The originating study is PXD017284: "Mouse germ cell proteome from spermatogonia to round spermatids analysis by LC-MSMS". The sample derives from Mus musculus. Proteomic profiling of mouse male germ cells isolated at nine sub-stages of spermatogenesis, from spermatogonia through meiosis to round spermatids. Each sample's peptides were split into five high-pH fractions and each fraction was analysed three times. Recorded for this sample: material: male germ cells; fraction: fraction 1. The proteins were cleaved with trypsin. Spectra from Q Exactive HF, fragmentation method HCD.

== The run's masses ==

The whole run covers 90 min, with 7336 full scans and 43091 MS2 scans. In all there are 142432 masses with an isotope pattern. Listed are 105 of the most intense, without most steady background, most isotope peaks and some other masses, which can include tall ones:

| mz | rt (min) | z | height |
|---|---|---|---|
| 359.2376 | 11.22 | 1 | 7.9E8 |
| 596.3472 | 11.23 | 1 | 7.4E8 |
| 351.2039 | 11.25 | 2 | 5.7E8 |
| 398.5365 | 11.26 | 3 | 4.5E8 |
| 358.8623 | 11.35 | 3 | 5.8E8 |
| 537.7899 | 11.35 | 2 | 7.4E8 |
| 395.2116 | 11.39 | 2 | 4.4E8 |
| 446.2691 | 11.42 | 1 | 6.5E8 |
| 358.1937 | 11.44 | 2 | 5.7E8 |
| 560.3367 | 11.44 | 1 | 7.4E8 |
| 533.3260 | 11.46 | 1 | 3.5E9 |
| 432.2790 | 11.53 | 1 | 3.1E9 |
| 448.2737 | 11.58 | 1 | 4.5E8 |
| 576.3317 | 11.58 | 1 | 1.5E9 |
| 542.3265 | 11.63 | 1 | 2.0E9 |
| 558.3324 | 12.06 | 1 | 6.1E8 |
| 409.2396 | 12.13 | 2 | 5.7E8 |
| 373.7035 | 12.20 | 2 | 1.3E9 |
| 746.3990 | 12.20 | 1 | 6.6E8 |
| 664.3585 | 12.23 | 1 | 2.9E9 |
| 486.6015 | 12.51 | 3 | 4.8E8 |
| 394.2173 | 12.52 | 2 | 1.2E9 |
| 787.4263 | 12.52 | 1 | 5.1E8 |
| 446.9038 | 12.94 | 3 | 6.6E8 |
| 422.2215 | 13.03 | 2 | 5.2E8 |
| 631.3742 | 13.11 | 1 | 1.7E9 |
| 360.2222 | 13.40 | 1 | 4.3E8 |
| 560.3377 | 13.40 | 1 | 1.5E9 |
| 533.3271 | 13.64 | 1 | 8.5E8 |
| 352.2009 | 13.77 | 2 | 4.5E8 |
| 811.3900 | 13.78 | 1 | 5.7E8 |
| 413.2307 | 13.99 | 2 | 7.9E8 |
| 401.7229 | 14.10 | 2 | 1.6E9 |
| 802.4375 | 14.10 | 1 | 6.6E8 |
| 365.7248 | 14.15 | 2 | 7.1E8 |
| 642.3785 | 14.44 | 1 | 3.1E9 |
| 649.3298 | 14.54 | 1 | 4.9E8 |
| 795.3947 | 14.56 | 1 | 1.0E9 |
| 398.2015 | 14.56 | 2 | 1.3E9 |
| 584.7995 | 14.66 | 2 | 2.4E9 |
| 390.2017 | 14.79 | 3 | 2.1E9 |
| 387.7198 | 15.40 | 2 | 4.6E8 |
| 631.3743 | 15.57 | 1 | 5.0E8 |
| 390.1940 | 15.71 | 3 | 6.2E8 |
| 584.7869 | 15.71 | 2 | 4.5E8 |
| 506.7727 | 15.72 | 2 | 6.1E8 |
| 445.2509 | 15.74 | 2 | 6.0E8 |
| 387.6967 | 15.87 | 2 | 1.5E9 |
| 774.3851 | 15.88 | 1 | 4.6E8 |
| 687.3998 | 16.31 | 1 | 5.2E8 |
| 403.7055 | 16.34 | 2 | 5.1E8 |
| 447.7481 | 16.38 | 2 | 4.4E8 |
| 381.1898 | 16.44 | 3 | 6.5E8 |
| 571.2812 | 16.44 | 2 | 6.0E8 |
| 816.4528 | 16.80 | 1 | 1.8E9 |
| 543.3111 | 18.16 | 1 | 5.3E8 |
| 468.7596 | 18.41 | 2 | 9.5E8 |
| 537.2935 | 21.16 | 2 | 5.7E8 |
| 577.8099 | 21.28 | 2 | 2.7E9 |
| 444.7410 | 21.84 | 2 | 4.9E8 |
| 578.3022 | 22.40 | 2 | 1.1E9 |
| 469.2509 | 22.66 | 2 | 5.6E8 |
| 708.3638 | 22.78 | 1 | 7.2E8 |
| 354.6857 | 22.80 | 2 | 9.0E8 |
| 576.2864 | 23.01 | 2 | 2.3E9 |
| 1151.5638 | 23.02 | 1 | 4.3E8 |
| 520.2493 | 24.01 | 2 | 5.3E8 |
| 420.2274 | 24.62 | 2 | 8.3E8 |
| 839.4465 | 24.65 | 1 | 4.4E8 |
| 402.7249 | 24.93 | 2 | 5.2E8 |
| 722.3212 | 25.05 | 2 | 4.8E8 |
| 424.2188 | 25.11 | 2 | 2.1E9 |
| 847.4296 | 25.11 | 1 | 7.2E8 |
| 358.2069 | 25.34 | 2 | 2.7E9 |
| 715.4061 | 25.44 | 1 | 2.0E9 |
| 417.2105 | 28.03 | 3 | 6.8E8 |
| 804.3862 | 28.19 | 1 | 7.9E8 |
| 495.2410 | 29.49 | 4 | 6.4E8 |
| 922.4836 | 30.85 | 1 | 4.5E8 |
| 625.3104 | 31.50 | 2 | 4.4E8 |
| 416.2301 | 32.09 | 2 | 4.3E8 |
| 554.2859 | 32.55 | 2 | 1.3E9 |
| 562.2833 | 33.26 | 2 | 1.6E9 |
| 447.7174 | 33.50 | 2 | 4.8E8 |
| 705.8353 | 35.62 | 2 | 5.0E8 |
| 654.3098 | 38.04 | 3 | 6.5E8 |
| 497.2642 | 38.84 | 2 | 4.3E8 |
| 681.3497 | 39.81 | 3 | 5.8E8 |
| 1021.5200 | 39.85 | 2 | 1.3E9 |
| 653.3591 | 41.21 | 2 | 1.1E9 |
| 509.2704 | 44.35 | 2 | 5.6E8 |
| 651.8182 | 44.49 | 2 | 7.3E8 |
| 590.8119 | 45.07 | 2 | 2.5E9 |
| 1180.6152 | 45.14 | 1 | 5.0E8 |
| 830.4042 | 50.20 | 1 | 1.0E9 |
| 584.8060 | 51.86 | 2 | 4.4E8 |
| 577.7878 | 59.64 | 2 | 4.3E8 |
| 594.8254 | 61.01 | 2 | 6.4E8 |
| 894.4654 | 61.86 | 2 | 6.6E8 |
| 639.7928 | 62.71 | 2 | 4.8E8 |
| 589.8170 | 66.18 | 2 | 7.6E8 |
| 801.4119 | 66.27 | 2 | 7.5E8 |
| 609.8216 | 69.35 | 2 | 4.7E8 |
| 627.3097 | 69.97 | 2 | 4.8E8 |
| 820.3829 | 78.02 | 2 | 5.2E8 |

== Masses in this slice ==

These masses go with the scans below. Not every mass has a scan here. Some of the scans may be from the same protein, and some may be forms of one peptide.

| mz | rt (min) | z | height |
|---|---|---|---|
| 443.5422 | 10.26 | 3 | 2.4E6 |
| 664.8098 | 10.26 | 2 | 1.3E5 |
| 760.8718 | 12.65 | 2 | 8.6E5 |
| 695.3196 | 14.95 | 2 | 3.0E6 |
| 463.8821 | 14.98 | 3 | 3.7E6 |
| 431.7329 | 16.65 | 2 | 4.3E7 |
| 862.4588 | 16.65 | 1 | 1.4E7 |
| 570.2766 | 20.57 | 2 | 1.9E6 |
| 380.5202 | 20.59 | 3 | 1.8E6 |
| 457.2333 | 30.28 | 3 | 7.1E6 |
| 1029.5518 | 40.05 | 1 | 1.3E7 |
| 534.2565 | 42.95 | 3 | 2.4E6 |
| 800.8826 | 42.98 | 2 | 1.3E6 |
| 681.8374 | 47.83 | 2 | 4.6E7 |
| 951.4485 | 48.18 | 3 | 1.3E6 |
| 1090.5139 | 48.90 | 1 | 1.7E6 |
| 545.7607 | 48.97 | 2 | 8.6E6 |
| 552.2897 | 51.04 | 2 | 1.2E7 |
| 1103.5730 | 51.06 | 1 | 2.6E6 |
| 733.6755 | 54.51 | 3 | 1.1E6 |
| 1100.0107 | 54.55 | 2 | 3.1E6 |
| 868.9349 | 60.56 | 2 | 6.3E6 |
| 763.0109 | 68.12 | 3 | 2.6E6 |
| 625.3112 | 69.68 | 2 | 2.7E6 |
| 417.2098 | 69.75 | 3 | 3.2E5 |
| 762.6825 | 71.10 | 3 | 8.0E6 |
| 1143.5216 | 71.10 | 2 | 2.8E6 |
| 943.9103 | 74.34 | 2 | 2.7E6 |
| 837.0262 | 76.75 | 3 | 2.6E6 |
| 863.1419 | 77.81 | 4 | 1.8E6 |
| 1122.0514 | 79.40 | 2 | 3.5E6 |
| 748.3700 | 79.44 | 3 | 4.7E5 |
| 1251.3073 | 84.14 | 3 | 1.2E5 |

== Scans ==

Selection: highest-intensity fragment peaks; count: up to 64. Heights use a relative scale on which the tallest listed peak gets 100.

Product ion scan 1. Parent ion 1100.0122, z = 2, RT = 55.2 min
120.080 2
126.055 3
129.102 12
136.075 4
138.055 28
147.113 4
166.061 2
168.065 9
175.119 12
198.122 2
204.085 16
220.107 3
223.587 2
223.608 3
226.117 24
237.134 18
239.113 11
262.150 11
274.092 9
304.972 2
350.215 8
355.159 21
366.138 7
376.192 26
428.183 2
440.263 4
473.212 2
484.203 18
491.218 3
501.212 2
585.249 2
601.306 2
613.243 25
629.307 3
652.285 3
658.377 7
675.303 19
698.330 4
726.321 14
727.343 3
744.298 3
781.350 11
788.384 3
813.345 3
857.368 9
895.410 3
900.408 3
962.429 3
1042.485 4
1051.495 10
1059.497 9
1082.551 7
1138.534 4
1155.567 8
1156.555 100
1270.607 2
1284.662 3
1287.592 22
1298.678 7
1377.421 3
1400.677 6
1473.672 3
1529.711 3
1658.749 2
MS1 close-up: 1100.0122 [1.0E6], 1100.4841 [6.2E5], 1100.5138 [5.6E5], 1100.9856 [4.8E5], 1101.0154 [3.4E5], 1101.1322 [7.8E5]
Identified fragments: y1 +R at 175.119 | y2 +S at 262.150 | y3 +N at 376.192 | y4 +N[Deamidated] at 491.218 | y6 +PS at 675.303 | y7 +L at 788.384 | y10 +PSS at 1059.497 | y11 +P at 1156.555 | y12 +M at 1287.592 | y13 +I at 1400.677 | y14 +E at 1529.711 | y15 +E at 1658.749 | y4-18 at 473.212 | y10-17 at 1042.485 | y11-18 at 1138.534 | b6-18 at 652.285 | PQ-28 internal at 198.122 | PQ internal at 226.117 | PQE internal at 355.159 | PQEE internal at 484.203 | PQEEE internal at 613.243
Proposed peptide: SVPQEEEIMPPSSLPSN[Deamidated]NSR
Est. probability: 0.95

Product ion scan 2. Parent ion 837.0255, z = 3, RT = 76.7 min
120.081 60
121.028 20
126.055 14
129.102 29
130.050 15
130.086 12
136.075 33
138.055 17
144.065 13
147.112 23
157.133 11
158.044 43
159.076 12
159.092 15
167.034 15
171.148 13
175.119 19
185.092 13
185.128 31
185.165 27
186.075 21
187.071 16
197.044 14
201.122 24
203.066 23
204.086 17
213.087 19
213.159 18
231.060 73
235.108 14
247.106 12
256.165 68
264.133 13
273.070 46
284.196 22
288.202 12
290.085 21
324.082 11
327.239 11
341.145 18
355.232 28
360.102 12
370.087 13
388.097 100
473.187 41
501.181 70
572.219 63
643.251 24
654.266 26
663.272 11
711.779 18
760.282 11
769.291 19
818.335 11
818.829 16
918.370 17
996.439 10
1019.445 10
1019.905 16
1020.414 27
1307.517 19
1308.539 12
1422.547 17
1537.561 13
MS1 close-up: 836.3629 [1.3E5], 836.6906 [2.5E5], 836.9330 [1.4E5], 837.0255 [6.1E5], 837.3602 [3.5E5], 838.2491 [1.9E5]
Identified fragments: y1 +R at 175.119 | b6 at 643.251 | Imm-F at 120.081
Proposed peptide: APESEELEMEFEDMENVPLDR
Est. probability: 0.60
Not ruled out: SDPESATETEEDSRDAEEREAR (confidence 0.05); other (confidence 0.35)

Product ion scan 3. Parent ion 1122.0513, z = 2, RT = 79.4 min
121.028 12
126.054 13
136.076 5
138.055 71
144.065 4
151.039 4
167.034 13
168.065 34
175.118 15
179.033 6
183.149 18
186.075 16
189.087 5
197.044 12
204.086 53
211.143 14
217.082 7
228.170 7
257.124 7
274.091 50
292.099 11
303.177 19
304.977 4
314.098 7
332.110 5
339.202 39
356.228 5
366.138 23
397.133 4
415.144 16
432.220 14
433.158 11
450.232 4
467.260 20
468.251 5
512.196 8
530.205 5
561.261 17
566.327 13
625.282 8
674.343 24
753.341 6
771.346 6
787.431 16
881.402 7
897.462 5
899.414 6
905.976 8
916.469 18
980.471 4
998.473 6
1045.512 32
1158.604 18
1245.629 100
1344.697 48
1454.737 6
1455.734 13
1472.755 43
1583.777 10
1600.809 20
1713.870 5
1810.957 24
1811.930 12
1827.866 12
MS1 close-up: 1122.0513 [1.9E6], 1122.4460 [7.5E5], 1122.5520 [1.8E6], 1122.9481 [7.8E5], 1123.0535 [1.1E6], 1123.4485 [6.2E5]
Identified fragments: y1 +R at 175.118 | y2 +Q at 303.177 | y3 +E at 432.220 | y4 +E at 561.261 | y5 +L at 674.343 | y6 +I at 787.431 | y7 +E at 916.469 | y8 +E at 1045.512 | y9 +I at 1158.604 | y10 +S at 1245.629 | y11 +V at 1344.697 | y12 +Q at 1472.755 | y13 +Q at 1600.809 | y14 +L at 1713.870 | y15 +P at 1810.957 | y15^2 at 905.976 | b2 +ES at 217.082 | b3 +D at 332.110 | b4 +T at 433.158 | b5 +P at 530.205 | b7 +LQ at 771.346 | b8 +Q at 899.414 | b9 +V at 998.473 | y12-18 at 1454.737 | y12-17 at 1455.734 | y13-17 at 1583.777 | y15-17^2 at 897.462 | b3-18 at 314.098 | b4-18 at 415.144 | b5-18 at 512.196 | b6-18 at 625.282 | b7-18 at 753.341 | b8-18 at 881.402 | b9-18 at 980.471 | a2 at 189.087 | PL-28 internal at 183.149 | PL internal at 211.143 | QQ internal at 257.124 | PLQ internal at 339.202 | PLQQ internal at 467.260 | PLQQV internal at 566.327
Proposed peptide: ESDTPLQQVSIEEILEEQR
Est. probability: 0.99

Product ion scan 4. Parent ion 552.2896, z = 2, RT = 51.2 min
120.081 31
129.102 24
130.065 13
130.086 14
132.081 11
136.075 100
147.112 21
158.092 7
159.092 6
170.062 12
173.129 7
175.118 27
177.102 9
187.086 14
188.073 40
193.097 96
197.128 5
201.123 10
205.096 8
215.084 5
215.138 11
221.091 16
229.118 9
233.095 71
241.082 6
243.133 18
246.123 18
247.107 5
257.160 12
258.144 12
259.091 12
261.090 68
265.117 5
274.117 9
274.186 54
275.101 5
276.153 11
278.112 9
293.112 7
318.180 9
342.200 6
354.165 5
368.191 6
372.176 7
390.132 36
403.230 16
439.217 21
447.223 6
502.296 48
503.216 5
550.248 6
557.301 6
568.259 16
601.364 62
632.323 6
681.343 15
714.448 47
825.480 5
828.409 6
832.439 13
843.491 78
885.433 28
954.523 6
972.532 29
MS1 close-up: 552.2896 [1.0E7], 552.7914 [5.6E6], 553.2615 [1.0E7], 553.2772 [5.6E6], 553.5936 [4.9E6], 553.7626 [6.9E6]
Identified fragments: y1 +R at 175.118 | y2 +V at 274.186 | y3 +E at 403.230 | y4 +V at 502.296 | y5 +V at 601.364 | y6 +L at 714.448 | y7 +E at 843.491 | y8 +E at 972.532 | b2 +ME at 261.090 | b3 +E at 390.132 | b4 +L at 503.216 | y1-17 at 158.092 | y2-17 at 257.160 | y7-18 at 825.480 | y8-18 at 954.523 | a2 at 233.095 | VE-28 internal at 201.123 | EL-28 internal at 215.138 | VE internal at 229.118 | EE-18 internal at 241.082 | EL internal at 243.133 | EE internal at 259.091 | ELV internal at 342.200 | EEL-18 internal at 354.165 | EEL internal at 372.176
Proposed peptide: MEELVVEVR
Est. probability: 0.99
Apparently also in the isolation window: GYGFIEYEK [z=2] - y1 at 147.112 | b2 at 221.091 | y2 at 276.153 | b3 at 278.112 | y3 at 439.217 | y4 at 568.259 | y5 at 681.343 | y6 at 828.409 | y7 at 885.433

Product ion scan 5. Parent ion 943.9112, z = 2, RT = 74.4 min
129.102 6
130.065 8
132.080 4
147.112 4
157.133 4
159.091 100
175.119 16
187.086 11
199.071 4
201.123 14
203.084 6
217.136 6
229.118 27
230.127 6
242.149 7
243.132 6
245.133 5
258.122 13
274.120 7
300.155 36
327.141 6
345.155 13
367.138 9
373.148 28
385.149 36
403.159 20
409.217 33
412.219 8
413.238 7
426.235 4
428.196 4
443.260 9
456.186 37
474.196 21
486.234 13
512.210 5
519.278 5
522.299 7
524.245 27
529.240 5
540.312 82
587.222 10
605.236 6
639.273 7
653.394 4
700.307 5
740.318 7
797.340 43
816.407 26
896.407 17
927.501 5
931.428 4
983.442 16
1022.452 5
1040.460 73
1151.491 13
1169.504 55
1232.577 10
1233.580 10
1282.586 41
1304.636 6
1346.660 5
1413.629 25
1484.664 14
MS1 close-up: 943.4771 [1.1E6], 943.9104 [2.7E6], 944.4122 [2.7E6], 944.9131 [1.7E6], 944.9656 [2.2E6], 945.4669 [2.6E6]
Identified fragments: y1 +R at 175.119 | y3 +SF at 409.217 | y4 +D at 524.245 | y5 +D at 639.273 | y6 +T at 740.318 | y7 +G at 797.340 | y8 +V at 896.407 | y9 +S at 983.442 | y10 +G at 1040.460 | y11 +E at 1169.504 | y12 +L at 1282.586 | y13 +M at 1413.629 | y14 +A at 1484.664 | b3 +ESW at 403.159 | b4 +A at 474.196 | b5 +M at 605.236 | y10-18 at 1022.452 | y11-18 at 1151.491 | b2-18 at 199.071 | b3-18 at 385.149 | b4-18 at 456.186 | b5-18 at 587.222 | b6-18 at 700.307 | AM internal at 203.084 | ML-28 internal at 217.136 | WA-28 internal at 230.127 | LE internal at 243.132 | ML internal at 245.133 | WA internal at 258.122 | SW internal at 274.120 | LEG internal at 300.155 | SWA-18 internal at 327.141 | SWA internal at 345.155 | Imm-W at 159.091
Proposed peptide: ESWAMLEGSVGTDDSFR
Est. probability: 0.99

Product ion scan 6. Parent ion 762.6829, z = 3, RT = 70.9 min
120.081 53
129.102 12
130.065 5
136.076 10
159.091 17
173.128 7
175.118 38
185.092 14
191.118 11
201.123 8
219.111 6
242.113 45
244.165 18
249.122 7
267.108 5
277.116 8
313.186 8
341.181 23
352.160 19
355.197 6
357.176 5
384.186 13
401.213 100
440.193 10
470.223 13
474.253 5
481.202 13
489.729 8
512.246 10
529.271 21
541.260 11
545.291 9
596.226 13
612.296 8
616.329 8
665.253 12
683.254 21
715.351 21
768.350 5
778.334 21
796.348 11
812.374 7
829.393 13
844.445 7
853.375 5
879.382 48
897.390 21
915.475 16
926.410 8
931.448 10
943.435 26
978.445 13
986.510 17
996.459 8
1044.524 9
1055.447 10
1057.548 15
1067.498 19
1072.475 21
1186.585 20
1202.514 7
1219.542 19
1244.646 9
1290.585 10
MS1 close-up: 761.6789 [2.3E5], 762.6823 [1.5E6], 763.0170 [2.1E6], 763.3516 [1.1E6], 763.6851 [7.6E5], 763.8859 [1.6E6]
Identified fragments: y1 +R at 175.118 | y3 +PE at 401.213 | y4 +Q at 529.271 | y5 +W at 715.351 | y6 +N at 829.393 | y7 +N at 943.435 | y8 +E at 1072.475 | y9 +F at 1219.542 | y10 +A at 1290.585 | b3 +DVH at 352.160 | b4 +E at 481.202 | b5 +D at 596.226 | b6 +S at 683.254 | b7 +I at 796.348 | b8 +T at 897.390 | b9 +V at 996.459 | b10 +A at 1067.498 | b15^2 at 879.382 | y3-17 at 384.186 | y4-17 at 512.246 | y7-17 at 926.410 | y8-17 at 1055.447 | y9-17 at 1202.514 | b6-18 at 665.253 | b7-18 at 778.334 | b8-18^2 at 440.193 | b9-18 at 978.445 | b9-18^2 at 489.729 | a7 at 768.350 | SI-28 internal at 173.128 | AF-28 internal at 191.118 | SI internal at 201.123 | AF internal at 219.111 | FE-28 internal at 249.122 | HE internal at 267.108 | FE internal at 277.116 | Imm-F at 120.081 | Imm-W at 159.091
Proposed peptide: DVHEDSITVAFENNWQPER
Est. probability: 0.99

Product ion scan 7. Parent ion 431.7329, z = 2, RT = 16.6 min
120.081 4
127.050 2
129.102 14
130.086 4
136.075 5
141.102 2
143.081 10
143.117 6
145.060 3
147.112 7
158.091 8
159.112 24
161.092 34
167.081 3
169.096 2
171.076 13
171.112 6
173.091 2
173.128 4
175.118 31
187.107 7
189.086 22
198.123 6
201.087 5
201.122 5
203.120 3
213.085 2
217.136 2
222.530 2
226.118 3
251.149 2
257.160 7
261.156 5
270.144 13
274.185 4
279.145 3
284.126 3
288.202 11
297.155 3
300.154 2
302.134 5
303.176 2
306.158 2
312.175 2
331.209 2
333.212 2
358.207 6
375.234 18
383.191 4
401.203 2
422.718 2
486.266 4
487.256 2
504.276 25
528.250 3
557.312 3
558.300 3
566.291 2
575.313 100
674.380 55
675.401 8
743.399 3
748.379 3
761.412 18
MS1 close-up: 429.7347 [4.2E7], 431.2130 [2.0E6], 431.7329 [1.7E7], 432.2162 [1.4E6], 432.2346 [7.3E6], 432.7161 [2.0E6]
Identified fragments: y1 +R at 175.118 | y2 +V at 274.185 | y3 +T at 375.234 | y4 +E at 504.276 | y5 +A at 575.313 | y6 +V at 674.380 | y7 +S at 761.412 | b2 +TS at 189.086 | y1-17 at 158.091 | y2-17 at 257.160 | y3-17 at 358.207 | y4-18 at 486.266 | y7-18 at 743.399 | b2-18 at 171.076 | b3-18 at 270.144 | a2 at 161.092 | VA-28 internal at 143.117 | SV-28 internal at 159.112 | SV-18 internal at 169.096 | VA internal at 171.112 | AE-28 internal at 173.091 | TV-28 internal at 173.128 | SV internal at 187.107 | AE internal at 201.087 | TV internal at 201.122 | VAE internal at 300.154 | AET internal at 302.134 | VAET internal at 401.203
Proposed peptide: TSVAETVR
Est. probability: 0.99

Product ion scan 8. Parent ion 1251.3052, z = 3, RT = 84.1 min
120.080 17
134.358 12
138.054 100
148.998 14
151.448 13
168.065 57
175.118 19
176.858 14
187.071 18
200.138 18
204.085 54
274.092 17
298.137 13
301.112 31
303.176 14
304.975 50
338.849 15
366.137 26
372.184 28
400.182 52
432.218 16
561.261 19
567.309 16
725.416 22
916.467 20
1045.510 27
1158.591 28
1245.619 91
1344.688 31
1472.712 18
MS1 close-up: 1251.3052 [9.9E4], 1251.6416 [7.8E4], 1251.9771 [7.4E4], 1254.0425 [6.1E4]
Relative to scan 3, the neutral mass is about 1508.81 Da heavier. Recurring here: scan 3's y2, y3, y4, y7, y8, y9, y10 and y11.
Identified fragments: y1 +R at 175.118 | y2 +Q at 303.176 | y3 +E at 432.218 | y4 +E at 561.261 | y7 +EIL at 916.467 | y8 +E at 1045.510 | y9 +I at 1158.591 | y10 +S at 1245.619 | y11 +V at 1344.688 | b2 +GE at 187.071 | b3 +N at 301.112 | b4 +V at 400.182 | b7 +VLL at 725.416 | a4 at 372.184
Proposed peptide: GENVVLLGEIDLEKESDTPLQQVSIEEILEEQR
Est. probability: 0.90

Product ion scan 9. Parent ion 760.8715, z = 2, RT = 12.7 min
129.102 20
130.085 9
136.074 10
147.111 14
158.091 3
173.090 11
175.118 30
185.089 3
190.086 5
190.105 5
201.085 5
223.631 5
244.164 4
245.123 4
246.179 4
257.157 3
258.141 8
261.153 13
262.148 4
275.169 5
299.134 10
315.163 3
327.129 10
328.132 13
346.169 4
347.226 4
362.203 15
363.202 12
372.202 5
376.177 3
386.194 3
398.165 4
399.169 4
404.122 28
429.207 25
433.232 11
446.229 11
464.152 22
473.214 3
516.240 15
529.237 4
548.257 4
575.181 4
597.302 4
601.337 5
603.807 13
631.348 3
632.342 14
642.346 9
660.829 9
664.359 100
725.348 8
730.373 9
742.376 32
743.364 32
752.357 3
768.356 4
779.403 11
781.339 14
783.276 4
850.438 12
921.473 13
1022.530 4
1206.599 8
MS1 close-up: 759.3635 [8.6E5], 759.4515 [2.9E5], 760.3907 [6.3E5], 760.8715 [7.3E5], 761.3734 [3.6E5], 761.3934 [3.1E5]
Identified fragments: y1 +K at 147.111 | y2 +V at 246.179 | y3 +T at 347.226 | y6 +SAH at 642.346 | y7 +H at 779.403 | y8 +A at 850.438 | y9 +A at 921.473 | y10 +T at 1022.530 | y12 +PS at 1206.599 | y12^2 at 603.807 | y14^2 +GG at 660.829 | y15^2 +E at 725.348 | b2 +AE at 201.085 | y1-18 at 129.102 | y1-17 at 130.085 | a2 at 173.090 | parent-17^2 at 752.357
Proposed peptide: AEGGPSTAAHSAHTVK
Est. probability: 0.99

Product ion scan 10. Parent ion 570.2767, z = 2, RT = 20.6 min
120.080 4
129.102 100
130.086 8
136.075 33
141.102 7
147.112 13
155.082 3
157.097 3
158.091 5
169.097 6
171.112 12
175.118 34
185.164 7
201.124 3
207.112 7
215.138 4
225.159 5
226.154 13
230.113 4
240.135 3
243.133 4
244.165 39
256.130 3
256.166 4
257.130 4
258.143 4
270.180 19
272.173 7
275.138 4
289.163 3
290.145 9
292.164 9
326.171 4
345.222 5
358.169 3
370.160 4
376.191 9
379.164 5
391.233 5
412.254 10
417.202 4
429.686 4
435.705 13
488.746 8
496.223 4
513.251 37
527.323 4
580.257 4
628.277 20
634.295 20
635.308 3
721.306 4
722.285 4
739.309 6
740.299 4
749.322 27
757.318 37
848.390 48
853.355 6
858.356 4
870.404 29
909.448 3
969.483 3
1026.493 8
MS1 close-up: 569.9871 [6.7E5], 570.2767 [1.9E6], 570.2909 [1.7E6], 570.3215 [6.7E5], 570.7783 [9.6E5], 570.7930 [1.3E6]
Identified fragments: y1 +R at 175.118 | y3 +AV at 345.222 | y5 +C[Carbamidomethyl]E at 634.295 | y6 +D at 749.322 | y7 +V at 848.390 | y8^2 +K at 488.746 | b2 +YK at 292.164 | b3 +V at 391.233 | y1-17 at 158.091 | b2-17 at 275.138 | Imm-Y at 136.075
Proposed peptide: YKVDC[Carbamidomethyl]EAVR
Est. probability: 0.99
Apparently also in the isolation window: LGVIEDHSNR [z=2] - b2 at 171.112 | b3 at 270.180 | y2 at 289.163 | y3 at 376.191 | y4 at 513.251 | y5 at 628.277 | y6 at 757.318 | y7 at 870.404 | y9 at 1026.493

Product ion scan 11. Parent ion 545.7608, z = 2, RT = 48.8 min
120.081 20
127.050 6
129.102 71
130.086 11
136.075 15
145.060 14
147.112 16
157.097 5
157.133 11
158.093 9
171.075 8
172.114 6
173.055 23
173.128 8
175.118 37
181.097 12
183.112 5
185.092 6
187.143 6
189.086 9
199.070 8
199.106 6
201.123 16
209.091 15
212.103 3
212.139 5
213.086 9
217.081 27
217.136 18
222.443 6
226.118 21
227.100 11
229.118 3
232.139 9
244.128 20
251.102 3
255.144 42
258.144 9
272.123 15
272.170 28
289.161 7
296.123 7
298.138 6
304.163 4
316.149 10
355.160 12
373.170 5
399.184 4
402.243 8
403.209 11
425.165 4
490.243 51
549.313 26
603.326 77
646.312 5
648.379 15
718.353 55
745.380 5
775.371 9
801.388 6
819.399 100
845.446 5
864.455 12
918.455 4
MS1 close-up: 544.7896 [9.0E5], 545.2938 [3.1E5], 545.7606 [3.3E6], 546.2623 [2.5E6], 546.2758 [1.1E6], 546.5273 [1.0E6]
Identified fragments: y1 +R at 175.118 | y2 +P at 272.170 | y3 +M at 403.209 | y4 +S at 490.243 | y5 +L at 603.326 | y6 +D at 718.353 | y7 +T at 819.399 | b2 +N[Deamidated]G at 173.055 | b3 +V at 272.123 | b4 +T at 373.170 | y1-17 at 158.093 | y2-17 at 255.144 | y7-18 at 801.388 | b4-18 at 355.160 | a2 at 145.060 | a3 at 244.128 | GV-28 internal at 129.102 | GV internal at 157.097 | VT-28 internal at 173.128 | VT-18 internal at 183.112 | TD-28 internal at 189.086 | TD-18 internal at 199.070 | VT internal at 201.123 | TD internal at 217.081 | DL internal at 229.118 | GVT internal at 258.144 | VTD-18 internal at 298.138 | VTD internal at 316.149
Proposed peptide: N[Deamidated]GVTDLSMPR
Est. probability: 0.98

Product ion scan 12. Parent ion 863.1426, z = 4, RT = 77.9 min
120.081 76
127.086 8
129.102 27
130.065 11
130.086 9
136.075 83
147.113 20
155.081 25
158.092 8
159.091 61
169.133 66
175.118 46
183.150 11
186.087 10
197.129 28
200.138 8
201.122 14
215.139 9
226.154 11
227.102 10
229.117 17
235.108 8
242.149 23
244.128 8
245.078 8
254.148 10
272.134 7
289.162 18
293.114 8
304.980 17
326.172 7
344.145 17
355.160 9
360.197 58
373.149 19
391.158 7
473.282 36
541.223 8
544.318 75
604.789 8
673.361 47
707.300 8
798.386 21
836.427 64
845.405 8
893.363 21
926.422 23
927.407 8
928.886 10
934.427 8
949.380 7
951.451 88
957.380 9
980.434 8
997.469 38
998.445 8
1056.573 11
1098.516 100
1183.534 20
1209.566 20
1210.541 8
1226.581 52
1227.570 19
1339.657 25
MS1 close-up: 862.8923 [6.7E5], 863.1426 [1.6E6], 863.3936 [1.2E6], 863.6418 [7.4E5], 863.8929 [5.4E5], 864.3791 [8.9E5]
Identified fragments: y1 +R at 175.118 | y2 +N at 289.162 | y3 +A at 360.197 | y4 +L at 473.282 | y5 +A at 544.318 | y6 +E at 673.361 | y7 +Y at 836.427 | y8 +D at 951.451 | y9 +F at 1098.516 | y10 +Q at 1226.581 | y11 +L at 1339.657 | b4 at 355.160 | b6 +AD at 541.223 | b9 +KEQ at 926.422 | b10 +A at 997.469 | b11 +W at 1183.534 | b13^2 +DD at 707.300 | b16^2 +EEN at 893.363 | b17^2 +A at 928.886 | b18^2 +G at 957.380 | y1-17 at 158.092 | y2-17 at 272.134 | y8-17 at 934.427 | y10-18^2 at 604.789 | b10-17 at 980.434 | GP-28 internal at 127.086 | GP internal at 155.081 | PV-28 internal at 169.133 | NA internal at 186.087 | PV internal at 197.129 | PE internal at 227.102 | LQ internal at 242.149 | DK internal at 244.128 | DE internal at 245.078 | GPV internal at 254.148 | YE internal at 293.114 | AWD internal at 373.149 | QFD internal at 391.158 | Imm-F at 120.081 | Imm-Y at 136.075 | Imm-W at 159.091
Proposed peptide: AGPEADKEQAWDDEENAGPVLQFDYEALANR isolated at M+1
Est. probability: 0.99

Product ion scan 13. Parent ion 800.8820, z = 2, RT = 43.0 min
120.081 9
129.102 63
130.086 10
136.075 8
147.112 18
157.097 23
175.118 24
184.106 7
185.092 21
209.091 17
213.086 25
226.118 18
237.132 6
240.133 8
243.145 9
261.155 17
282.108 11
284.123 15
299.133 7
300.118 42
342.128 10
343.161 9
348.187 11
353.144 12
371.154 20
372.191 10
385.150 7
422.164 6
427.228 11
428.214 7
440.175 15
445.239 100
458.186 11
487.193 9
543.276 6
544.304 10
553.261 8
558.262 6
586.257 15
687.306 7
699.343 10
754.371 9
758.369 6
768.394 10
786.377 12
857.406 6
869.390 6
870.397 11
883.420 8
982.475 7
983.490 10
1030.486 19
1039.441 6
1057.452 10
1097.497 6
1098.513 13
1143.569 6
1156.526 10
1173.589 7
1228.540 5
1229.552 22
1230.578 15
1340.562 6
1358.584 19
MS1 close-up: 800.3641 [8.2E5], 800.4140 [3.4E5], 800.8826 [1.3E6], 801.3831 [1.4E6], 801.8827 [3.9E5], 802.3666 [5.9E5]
Identified fragments: y1 +K at 147.112 | y2 +N at 261.155 | y3 +S at 348.187 | y4 +P at 445.239 | y5 +V at 544.304 | y7 +SH at 768.394 | y8 +D at 883.420 | y9 +F at 1030.486 | y10 +I at 1143.569 | b2 +SP at 185.092 | b3 +D at 300.118 | b4 +A at 371.154 | b5 +S at 458.186 | b10 at 1057.452 | b11 +V at 1156.526 | y1-18 at 129.102 | y1-17 at 130.086 | y4-18 at 427.228 | y4-17 at 428.214 | b3-18 at 282.108 | b4-18 at 353.144 | b5-18 at 440.175 | b6-18 at 553.261 | b10-18 at 1039.441 | a2 at 157.097 | a4 at 343.161 | PD internal at 213.086 | HV internal at 237.132 | PDA internal at 284.123 | PSN internal at 299.133 | FDSH internal at 487.193 | Imm-F at 120.081
Proposed peptide: SPDASIFDSHVPSNK
Est. probability: 0.99
Apparently also in the isolation window: NKEMDIDESLYSR [z=2] - y1 at 175.118 | b2 at 243.145 | y6 at 754.371 | y7 at 869.390 | y8 at 982.475 | y10 at 1228.540

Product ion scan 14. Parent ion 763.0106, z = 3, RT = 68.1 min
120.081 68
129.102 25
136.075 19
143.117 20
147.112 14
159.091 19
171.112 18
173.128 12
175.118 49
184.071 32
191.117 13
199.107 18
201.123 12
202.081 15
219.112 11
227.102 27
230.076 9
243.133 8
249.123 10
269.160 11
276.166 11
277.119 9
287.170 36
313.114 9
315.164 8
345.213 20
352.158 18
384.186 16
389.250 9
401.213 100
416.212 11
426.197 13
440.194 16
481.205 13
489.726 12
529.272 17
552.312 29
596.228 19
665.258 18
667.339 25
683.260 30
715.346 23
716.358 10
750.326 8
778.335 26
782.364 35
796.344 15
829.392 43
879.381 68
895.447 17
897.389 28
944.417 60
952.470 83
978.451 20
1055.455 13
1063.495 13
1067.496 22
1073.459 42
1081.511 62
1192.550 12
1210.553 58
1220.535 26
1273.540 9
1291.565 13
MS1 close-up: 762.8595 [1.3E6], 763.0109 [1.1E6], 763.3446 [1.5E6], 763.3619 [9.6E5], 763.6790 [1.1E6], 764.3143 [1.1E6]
Against scan 6, this peptide measures about 0.98 Da heavier. The peaks in common include that scan's b7, b8, b10, y1, y3, y4, y5 and y6. Shifted by that mass: scan 6's y7 to 944.417, y8 to 1073.459, y9 to 1220.535, y10 to 1291.565.
Identified fragments: y1 +R at 175.118 | y3 +PE at 401.213 | y4 +Q at 529.272 | y5 +W at 715.346 | y6 +N at 829.392 | y7 +N[Deamidated] at 944.417 | y8 +E at 1073.459 | y9 +F at 1220.535 | y10 +A at 1291.565 | b3 +DVH at 352.158 | b4 +E at 481.205 | b5 +D at 596.228 | b6 +S at 683.260 | b7 +I at 796.344 | b8 +T at 897.389 | b10 +VA at 1067.496 | y3-17 at 384.186 | y8-18 at 1055.455 | b7-18 at 778.335 | b8-18 at 879.381 | b8-18^2 at 440.194 | b9-18 at 978.451 | b9-18^2 at 489.726 | VA-28 internal at 143.117 | VA internal at 171.112 | SI-28 internal at 173.128 | AF-28 internal at 191.117 | PE-28 internal at 199.107 | SI internal at 201.123 | N[Deamidated]N-28 internal at 202.081 | AF internal at 219.112 | PE internal at 227.102 | N[Deamidated]N internal at 230.076 | FE-28 internal at 249.123 | FE internal at 277.119 | Imm-F at 120.081 | Imm-W at 159.091
Proposed peptide: DVHEDSITVAFEN[Deamidated]NWQPER
Est. probability: 0.98

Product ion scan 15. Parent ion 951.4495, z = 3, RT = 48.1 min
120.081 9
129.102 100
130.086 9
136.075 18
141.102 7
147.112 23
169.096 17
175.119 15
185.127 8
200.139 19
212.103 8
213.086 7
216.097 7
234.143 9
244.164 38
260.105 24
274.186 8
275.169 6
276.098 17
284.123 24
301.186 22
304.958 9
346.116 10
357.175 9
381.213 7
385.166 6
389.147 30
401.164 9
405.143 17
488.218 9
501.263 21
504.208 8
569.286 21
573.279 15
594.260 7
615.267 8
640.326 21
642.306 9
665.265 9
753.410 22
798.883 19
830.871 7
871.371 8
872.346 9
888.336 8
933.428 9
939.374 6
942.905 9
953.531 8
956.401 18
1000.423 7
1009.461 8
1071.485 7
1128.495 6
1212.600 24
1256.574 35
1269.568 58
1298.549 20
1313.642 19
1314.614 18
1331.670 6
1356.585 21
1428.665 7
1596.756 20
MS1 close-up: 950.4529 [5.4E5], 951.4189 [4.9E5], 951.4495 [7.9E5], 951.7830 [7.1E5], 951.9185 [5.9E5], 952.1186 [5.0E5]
Identified fragments: y1 +K at 147.112 | y2 +S at 234.143 | y3 +F at 381.213 | y5 +ST at 569.286 | y6 +A at 640.326 | y7 +L at 753.410 | y9 +SI at 953.531 | y12 +GSD at 1212.600 | y13 +T at 1313.642 | y14 +D at 1428.665 | y16 +PA at 1596.756 | y16^2 at 798.883 | b2 +KA at 200.139 | b3 +T at 301.186 | b6 +PED at 642.306 | b10 at 1071.485 | b11 +G at 1128.495 | b12 +Q at 1256.574 | y1-18 at 129.102 | y1-17 at 130.086 | PAD internal at 284.123 | Imm-F at 120.081
Proposed peptide: KATPEDKGEDGQPADTGSDSILASTFSK
Est. probability: 0.99

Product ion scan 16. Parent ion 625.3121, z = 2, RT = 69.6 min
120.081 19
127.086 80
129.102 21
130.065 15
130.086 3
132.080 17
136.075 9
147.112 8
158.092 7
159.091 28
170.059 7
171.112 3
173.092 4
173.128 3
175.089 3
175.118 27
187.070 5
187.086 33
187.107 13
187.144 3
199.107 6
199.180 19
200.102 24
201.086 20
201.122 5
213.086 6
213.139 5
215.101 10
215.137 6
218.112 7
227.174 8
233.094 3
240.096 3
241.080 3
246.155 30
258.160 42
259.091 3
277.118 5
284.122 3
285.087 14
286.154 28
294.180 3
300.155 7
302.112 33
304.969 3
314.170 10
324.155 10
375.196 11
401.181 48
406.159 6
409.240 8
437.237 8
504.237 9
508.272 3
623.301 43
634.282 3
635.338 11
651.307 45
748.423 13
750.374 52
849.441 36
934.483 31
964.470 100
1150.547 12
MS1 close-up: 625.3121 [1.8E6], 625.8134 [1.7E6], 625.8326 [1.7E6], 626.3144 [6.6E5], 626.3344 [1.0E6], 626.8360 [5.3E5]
Identified fragments: y1 +R at 175.118 | y2 +A at 246.155 | y3 +E at 375.196 | y4 +E at 504.237 | y5 +F at 651.307 | y6 +V at 750.374 | y7 +V at 849.441 | y8 +D at 964.470 | y9 +W at 1150.547 | b2 +VW at 286.154 | b3 +D at 401.181 | y1-17 at 158.092 | y5-17 at 634.282 | a2 at 258.160 | EA-28 internal at 173.092 | DV-28 internal at 187.107 | EA internal at 201.086 | DV internal at 215.101 | EE-18 internal at 241.080 | EE internal at 259.091 | FE internal at 277.118 | WD internal at 302.112 | DVV internal at 314.170 | FEE internal at 406.159 | Imm-F at 120.081 | Imm-W at 159.091
Proposed peptide: VWDVVFEEAR
Est. probability: 0.99
Apparently also in the isolation window: TPLPPELADVQA [z=2] - b2 at 199.107 | y2 at 218.112 | b4 at 409.240 | b6 at 635.338 | b7 at 748.423 | b9 at 934.483

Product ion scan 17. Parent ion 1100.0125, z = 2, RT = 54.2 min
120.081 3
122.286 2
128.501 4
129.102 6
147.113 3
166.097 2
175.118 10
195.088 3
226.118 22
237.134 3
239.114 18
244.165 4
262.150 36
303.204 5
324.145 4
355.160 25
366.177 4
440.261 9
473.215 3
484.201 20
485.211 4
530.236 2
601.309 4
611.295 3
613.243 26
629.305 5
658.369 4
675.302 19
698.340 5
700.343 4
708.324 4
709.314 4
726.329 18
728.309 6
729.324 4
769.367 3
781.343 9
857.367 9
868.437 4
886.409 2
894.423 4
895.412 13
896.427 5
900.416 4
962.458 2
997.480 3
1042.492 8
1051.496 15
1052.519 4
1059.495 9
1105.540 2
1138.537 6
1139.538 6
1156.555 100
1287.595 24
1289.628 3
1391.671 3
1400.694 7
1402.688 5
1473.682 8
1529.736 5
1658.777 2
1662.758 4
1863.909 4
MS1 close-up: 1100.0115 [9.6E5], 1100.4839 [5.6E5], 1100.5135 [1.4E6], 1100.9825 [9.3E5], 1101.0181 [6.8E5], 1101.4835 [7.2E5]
Same precursor as scan 1. A modification may sit on another residue here, which would move the fragments between the two sites. The peaks in common include that scan's y2, y6, y10, y11, y12, y13, y14 and y15.
Identified fragments: y1 +R at 175.118 | y2 +S at 262.150 | y6 at 675.302 | y9 +SSL at 962.458 | y10 +P at 1059.495 | y11 +P at 1156.555 | y12 +M at 1287.595 | y13 +I at 1400.694 | y14 +E at 1529.736 | y15 +E at 1658.777 | y16^2 +E at 894.423 | y4-18 at 473.215 | y10-17 at 1042.492 | y11-18 at 1138.537 | y11-17 at 1139.538 | b7-18 at 781.343 | b8-17 at 895.412 | PQ internal at 226.118 | PQE internal at 355.160 | PQEE internal at 484.201 | PQEEE internal at 613.243 | PQEEEI internal at 726.329
Proposed peptide: SVPQEEEIMPPSSLPSNN[Deamidated]SR
Est. probability: 0.98

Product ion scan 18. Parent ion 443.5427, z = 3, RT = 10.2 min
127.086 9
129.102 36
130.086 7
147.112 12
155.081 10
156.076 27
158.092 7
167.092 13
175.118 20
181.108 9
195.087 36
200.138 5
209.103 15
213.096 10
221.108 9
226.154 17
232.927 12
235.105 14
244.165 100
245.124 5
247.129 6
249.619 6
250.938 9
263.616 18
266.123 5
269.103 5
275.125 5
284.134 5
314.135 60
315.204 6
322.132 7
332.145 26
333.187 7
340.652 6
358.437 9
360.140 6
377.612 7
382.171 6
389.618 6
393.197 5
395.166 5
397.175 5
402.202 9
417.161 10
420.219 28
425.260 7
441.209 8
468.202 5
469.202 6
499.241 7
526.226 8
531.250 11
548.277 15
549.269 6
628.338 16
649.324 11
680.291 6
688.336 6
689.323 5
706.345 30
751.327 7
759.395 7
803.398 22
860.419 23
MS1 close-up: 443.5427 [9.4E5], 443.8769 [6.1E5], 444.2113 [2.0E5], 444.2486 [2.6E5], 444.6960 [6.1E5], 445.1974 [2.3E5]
Identified fragments: y1 +R at 175.118 | y3 +AS at 333.187 | y4 +S at 420.219 | y5 +Q at 548.277 | y6 +T at 649.324 | y7 +G at 706.345 | y8 +P at 803.398 | y8^2 at 402.202 | y9 +G at 860.419 | y10^2 +H at 499.241 | b2 +HG at 195.087 | b3 +H at 332.145 | b4 +H at 469.202 | b4^2 at 235.105 | b5 +G at 526.226 | b5^2 at 263.616 | b7^2 +PG at 340.652 | y1-17 at 158.092 | y2-17 at 245.124 | y5-17 at 531.250 | y7-18 at 688.336 | y7-17 at 689.323 | y8-18^2 at 393.197 | b3-18 at 314.135 | b8-18^2 at 382.171 | a2 at 167.092 | a4 at 441.209 | GP-28 internal at 127.086 | GP internal at 155.081 | HH-28 internal at 247.129 | HH internal at 275.125
Proposed peptide: HGHHGPGTQSASR
Est. probability: 0.99

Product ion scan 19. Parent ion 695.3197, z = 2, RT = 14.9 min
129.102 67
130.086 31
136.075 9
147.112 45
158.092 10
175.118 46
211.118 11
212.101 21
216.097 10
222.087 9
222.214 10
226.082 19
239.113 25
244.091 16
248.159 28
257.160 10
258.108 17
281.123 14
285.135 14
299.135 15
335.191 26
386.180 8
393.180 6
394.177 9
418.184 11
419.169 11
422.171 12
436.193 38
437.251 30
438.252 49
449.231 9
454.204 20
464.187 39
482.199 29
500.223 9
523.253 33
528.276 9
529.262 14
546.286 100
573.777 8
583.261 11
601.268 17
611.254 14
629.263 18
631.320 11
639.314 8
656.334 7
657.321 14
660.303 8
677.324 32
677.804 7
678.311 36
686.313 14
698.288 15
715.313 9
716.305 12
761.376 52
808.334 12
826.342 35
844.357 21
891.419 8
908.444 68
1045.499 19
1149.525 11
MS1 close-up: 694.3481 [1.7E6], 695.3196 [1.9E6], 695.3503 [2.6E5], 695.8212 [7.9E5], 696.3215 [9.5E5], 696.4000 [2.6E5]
Identified fragments: y1 +K at 147.112 | y2 +T at 248.159 | y3 +S at 335.191 | y4 +N at 449.231 | y5 +P at 546.286 | y7 +SQ at 761.376 | y8 +F at 908.444 | y9 +H at 1045.499 | y9^2 at 523.253 | y10^2 +T at 573.777 | b2 +EN at 244.091 | b4 +TH at 482.199 | b5 +F at 629.263 | b7 +SQ at 844.357 | y1-18 at 129.102 | y1-17 at 130.086 | y5-18 at 528.276 | y5-17 at 529.262 | y6-18 at 656.334 | y6-17 at 657.321 | y8-17 at 891.419 | b2-18 at 226.082 | b4-18 at 464.187 | b5-18 at 611.254 | b6-18 at 698.288 | b7-18 at 826.342 | a2 at 216.097 | a4 at 454.204 | a5 at 601.268 | parent-18^2 at 686.313 | TH-28 internal at 211.118 | PN internal at 212.101 | TH internal at 239.113 | PNS-18 internal at 281.123 | HF internal at 285.135 | PNS internal at 299.135 | THF internal at 386.180 | NTHF internal at 500.223
Proposed peptide: ENTHFSQPNSTK
Est. probability: 0.99

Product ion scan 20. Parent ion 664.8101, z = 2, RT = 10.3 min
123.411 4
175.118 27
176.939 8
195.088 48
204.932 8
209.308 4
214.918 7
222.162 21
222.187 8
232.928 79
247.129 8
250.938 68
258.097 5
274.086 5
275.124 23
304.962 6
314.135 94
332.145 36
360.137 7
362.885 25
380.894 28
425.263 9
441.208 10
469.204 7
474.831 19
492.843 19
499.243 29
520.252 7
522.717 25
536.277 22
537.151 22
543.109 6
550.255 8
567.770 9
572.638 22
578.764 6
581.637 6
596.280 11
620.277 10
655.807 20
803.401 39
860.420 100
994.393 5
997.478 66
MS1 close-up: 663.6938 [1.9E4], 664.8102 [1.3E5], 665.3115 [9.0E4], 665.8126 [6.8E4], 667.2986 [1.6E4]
Same neutral mass as scan 18, at another charge and at about the same time. Recurring here: that scan's b2, b3, b4, y1, y8, y9 and y10^2.
Identified fragments: y1 +R at 175.118 | y8 at 803.401 | y9 +G at 860.420 | y10 +H at 997.478 | y10^2 at 499.243 | y11^2 +H at 567.770 | y12^2 +G at 596.280 | b2 +HG at 195.088 | b3 +H at 332.145 | b4 +H at 469.204 | b3-18 at 314.135 | a4 at 441.208 | parent-18^2 at 655.807 | HH-28 internal at 247.129 | HH internal at 275.124
Proposed peptide: HGHHGPGTQSASR
Est. probability: 0.99

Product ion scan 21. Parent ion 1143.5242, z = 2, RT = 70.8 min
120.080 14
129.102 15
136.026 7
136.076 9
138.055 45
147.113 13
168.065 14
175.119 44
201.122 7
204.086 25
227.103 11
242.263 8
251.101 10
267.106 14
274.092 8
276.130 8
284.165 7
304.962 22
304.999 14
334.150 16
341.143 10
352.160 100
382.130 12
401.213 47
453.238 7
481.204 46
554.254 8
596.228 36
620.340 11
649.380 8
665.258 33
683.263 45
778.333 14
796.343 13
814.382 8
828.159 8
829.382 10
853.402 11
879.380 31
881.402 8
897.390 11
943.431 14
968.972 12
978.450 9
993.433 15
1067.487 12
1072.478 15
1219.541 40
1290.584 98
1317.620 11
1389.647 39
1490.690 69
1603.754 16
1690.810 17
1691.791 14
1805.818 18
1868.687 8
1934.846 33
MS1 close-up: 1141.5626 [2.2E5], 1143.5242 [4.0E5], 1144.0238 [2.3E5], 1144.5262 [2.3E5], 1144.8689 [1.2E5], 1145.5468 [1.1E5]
Same neutral mass as scan 6, at another charge and at about the same time. The peaks in common include that scan's b15^2, y1, y3, y6, y7, y8, y9 and y10.
Identified fragments: y1 +R at 175.119 | y3 +PE at 401.213 | y6 +NWQ at 829.382 | y7 +N at 943.431 | y8 +E at 1072.478 | y9 +F at 1219.541 | y10 +A at 1290.584 | y11 +V at 1389.647 | y12 +T at 1490.690 | y13 +I at 1603.754 | y14 +S at 1690.810 | y15 +D at 1805.818 | b3 +DVH at 352.160 | b4 +E at 481.204 | b5 +D at 596.228 | b6 +S at 683.263 | b7 +I at 796.343 | b8 +T at 897.390 | b10 +VA at 1067.487 | b15^2 at 879.380 | b3-18 at 334.150 | b6-18 at 665.258 | b7-18 at 778.333 | b9-18 at 978.450 | SI internal at 201.122 | PE internal at 227.103 | HE internal at 267.106 | Imm-F at 120.080
Proposed peptide: DVHEDSITVAFENNWQPER
Est. probability: 0.99

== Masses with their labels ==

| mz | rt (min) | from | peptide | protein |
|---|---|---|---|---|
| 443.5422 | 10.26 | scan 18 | HGHHGPGTQSASR | a variant or close relative of Stt3b |
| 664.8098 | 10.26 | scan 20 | HGHHGPGTQSASR | a variant or close relative of Stt3b |
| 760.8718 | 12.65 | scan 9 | AEGGPSTAAHSAHTVK | Vcpip1 |
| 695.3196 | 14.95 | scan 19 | ENTHFSQPNSTK | Fmr1 |
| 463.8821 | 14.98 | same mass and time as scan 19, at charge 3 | ENTHFSQPNSTK | Fmr1 |
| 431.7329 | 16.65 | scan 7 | TSVAETVR | Sirt1 |
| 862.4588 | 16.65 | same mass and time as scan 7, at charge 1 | TSVAETVR | Sirt1 |
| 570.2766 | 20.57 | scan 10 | YKVDC[Carbamidomethyl]EAVR | Sirt1 |
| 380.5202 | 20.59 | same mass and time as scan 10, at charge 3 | YKVDC[Carbamidomethyl]EAVR | Sirt1 |
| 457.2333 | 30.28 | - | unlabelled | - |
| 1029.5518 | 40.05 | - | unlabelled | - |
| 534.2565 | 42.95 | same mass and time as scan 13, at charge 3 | SPDASIFDSHVPSNK | Zc3h14 |
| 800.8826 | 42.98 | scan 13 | SPDASIFDSHVPSNK | Zc3h14 |
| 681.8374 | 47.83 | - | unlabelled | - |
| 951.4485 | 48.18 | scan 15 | KATPEDKGEDGQPADTGSDSILASTFSK | Wdr4 |
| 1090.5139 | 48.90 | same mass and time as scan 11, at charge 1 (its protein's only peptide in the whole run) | N[Deamidated]GVTDLSMPR | Oard1 (rests on one peptide) |
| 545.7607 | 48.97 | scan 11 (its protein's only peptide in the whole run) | N[Deamidated]GVTDLSMPR | Oard1 (rests on one peptide) |
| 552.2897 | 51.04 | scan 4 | MEELVVEVR | Fmr1 |
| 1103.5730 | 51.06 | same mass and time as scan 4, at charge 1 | MEELVVEVR | Fmr1 |
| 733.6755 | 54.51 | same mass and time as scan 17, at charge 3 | SVPQEEEIMPPSSLPSNN[Deamidated]SR | Fmr1 |
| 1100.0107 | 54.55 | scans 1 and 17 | SVPQEEEIMPPSSLPSNN[Deamidated]SR | Fmr1 |
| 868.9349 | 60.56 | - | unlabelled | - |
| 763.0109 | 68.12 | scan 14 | DVHEDSITVAFEN[Deamidated]NWQPER | Fmr1 |
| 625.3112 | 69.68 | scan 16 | VWDVVFEEAR | Wdr4 |
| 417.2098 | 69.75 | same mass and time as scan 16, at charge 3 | VWDVVFEEAR | Wdr4 |
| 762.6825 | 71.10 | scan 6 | DVHEDSITVAFENNWQPER | Fmr1 |
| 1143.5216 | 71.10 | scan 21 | DVHEDSITVAFENNWQPER | Fmr1 |
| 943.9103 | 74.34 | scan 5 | ESWAMLEGSVGTDDSFR | Wdr4 |
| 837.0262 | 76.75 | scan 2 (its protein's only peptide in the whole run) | APESEELEMEFEDMENVPLDR (uncertain) | Insr, if the peptide is right (rests on one peptide) |
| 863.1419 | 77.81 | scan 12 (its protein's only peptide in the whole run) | AGPEADKEQAWDDEENAGPVLQFDYEALANR isolated at M+1 | Rrp1 (rests on one peptide) |
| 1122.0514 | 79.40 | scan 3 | ESDTPLQQVSIEEILEEQR | Lsm1 |
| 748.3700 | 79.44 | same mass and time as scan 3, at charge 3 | ESDTPLQQVSIEEILEEQR | Lsm1 |
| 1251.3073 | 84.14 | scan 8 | GENVVLLGEIDLEKESDTPLQQVSIEEILEEQR | Lsm1 |

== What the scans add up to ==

- Scans 1, 4, 6, 14, 17, 19 and 21: 4 peptides of Fragile X messenger ribonucleoprotein 1 (Fmr1, P35922). These scans cover residues 1-9, 22-40, 325-344 and 360-371 of its 614 residues.
- Scans 3 and 8: 2 peptides of U6 snRNA-associated Sm-like protein LSm1 (Lsm1, Q8VC85). These scans cover residues 68-100 of its 133 residues.
- Scans 5, 15 and 16: 3 peptides of tRNA (guanine-N(7)-)-methyltransferase non-catalytic subunit WDR4 (Wdr4, Q9EP82). These scans cover residues 46-73, 294-303 and 344-360 of its 413 residues.
- Scans 7 and 10: 2 peptides of NAD-dependent protein deacetylase sirtuin-1 (Sirt1, Q923E4). These scans cover residues 368-376 and 604-611 of its 737 residues.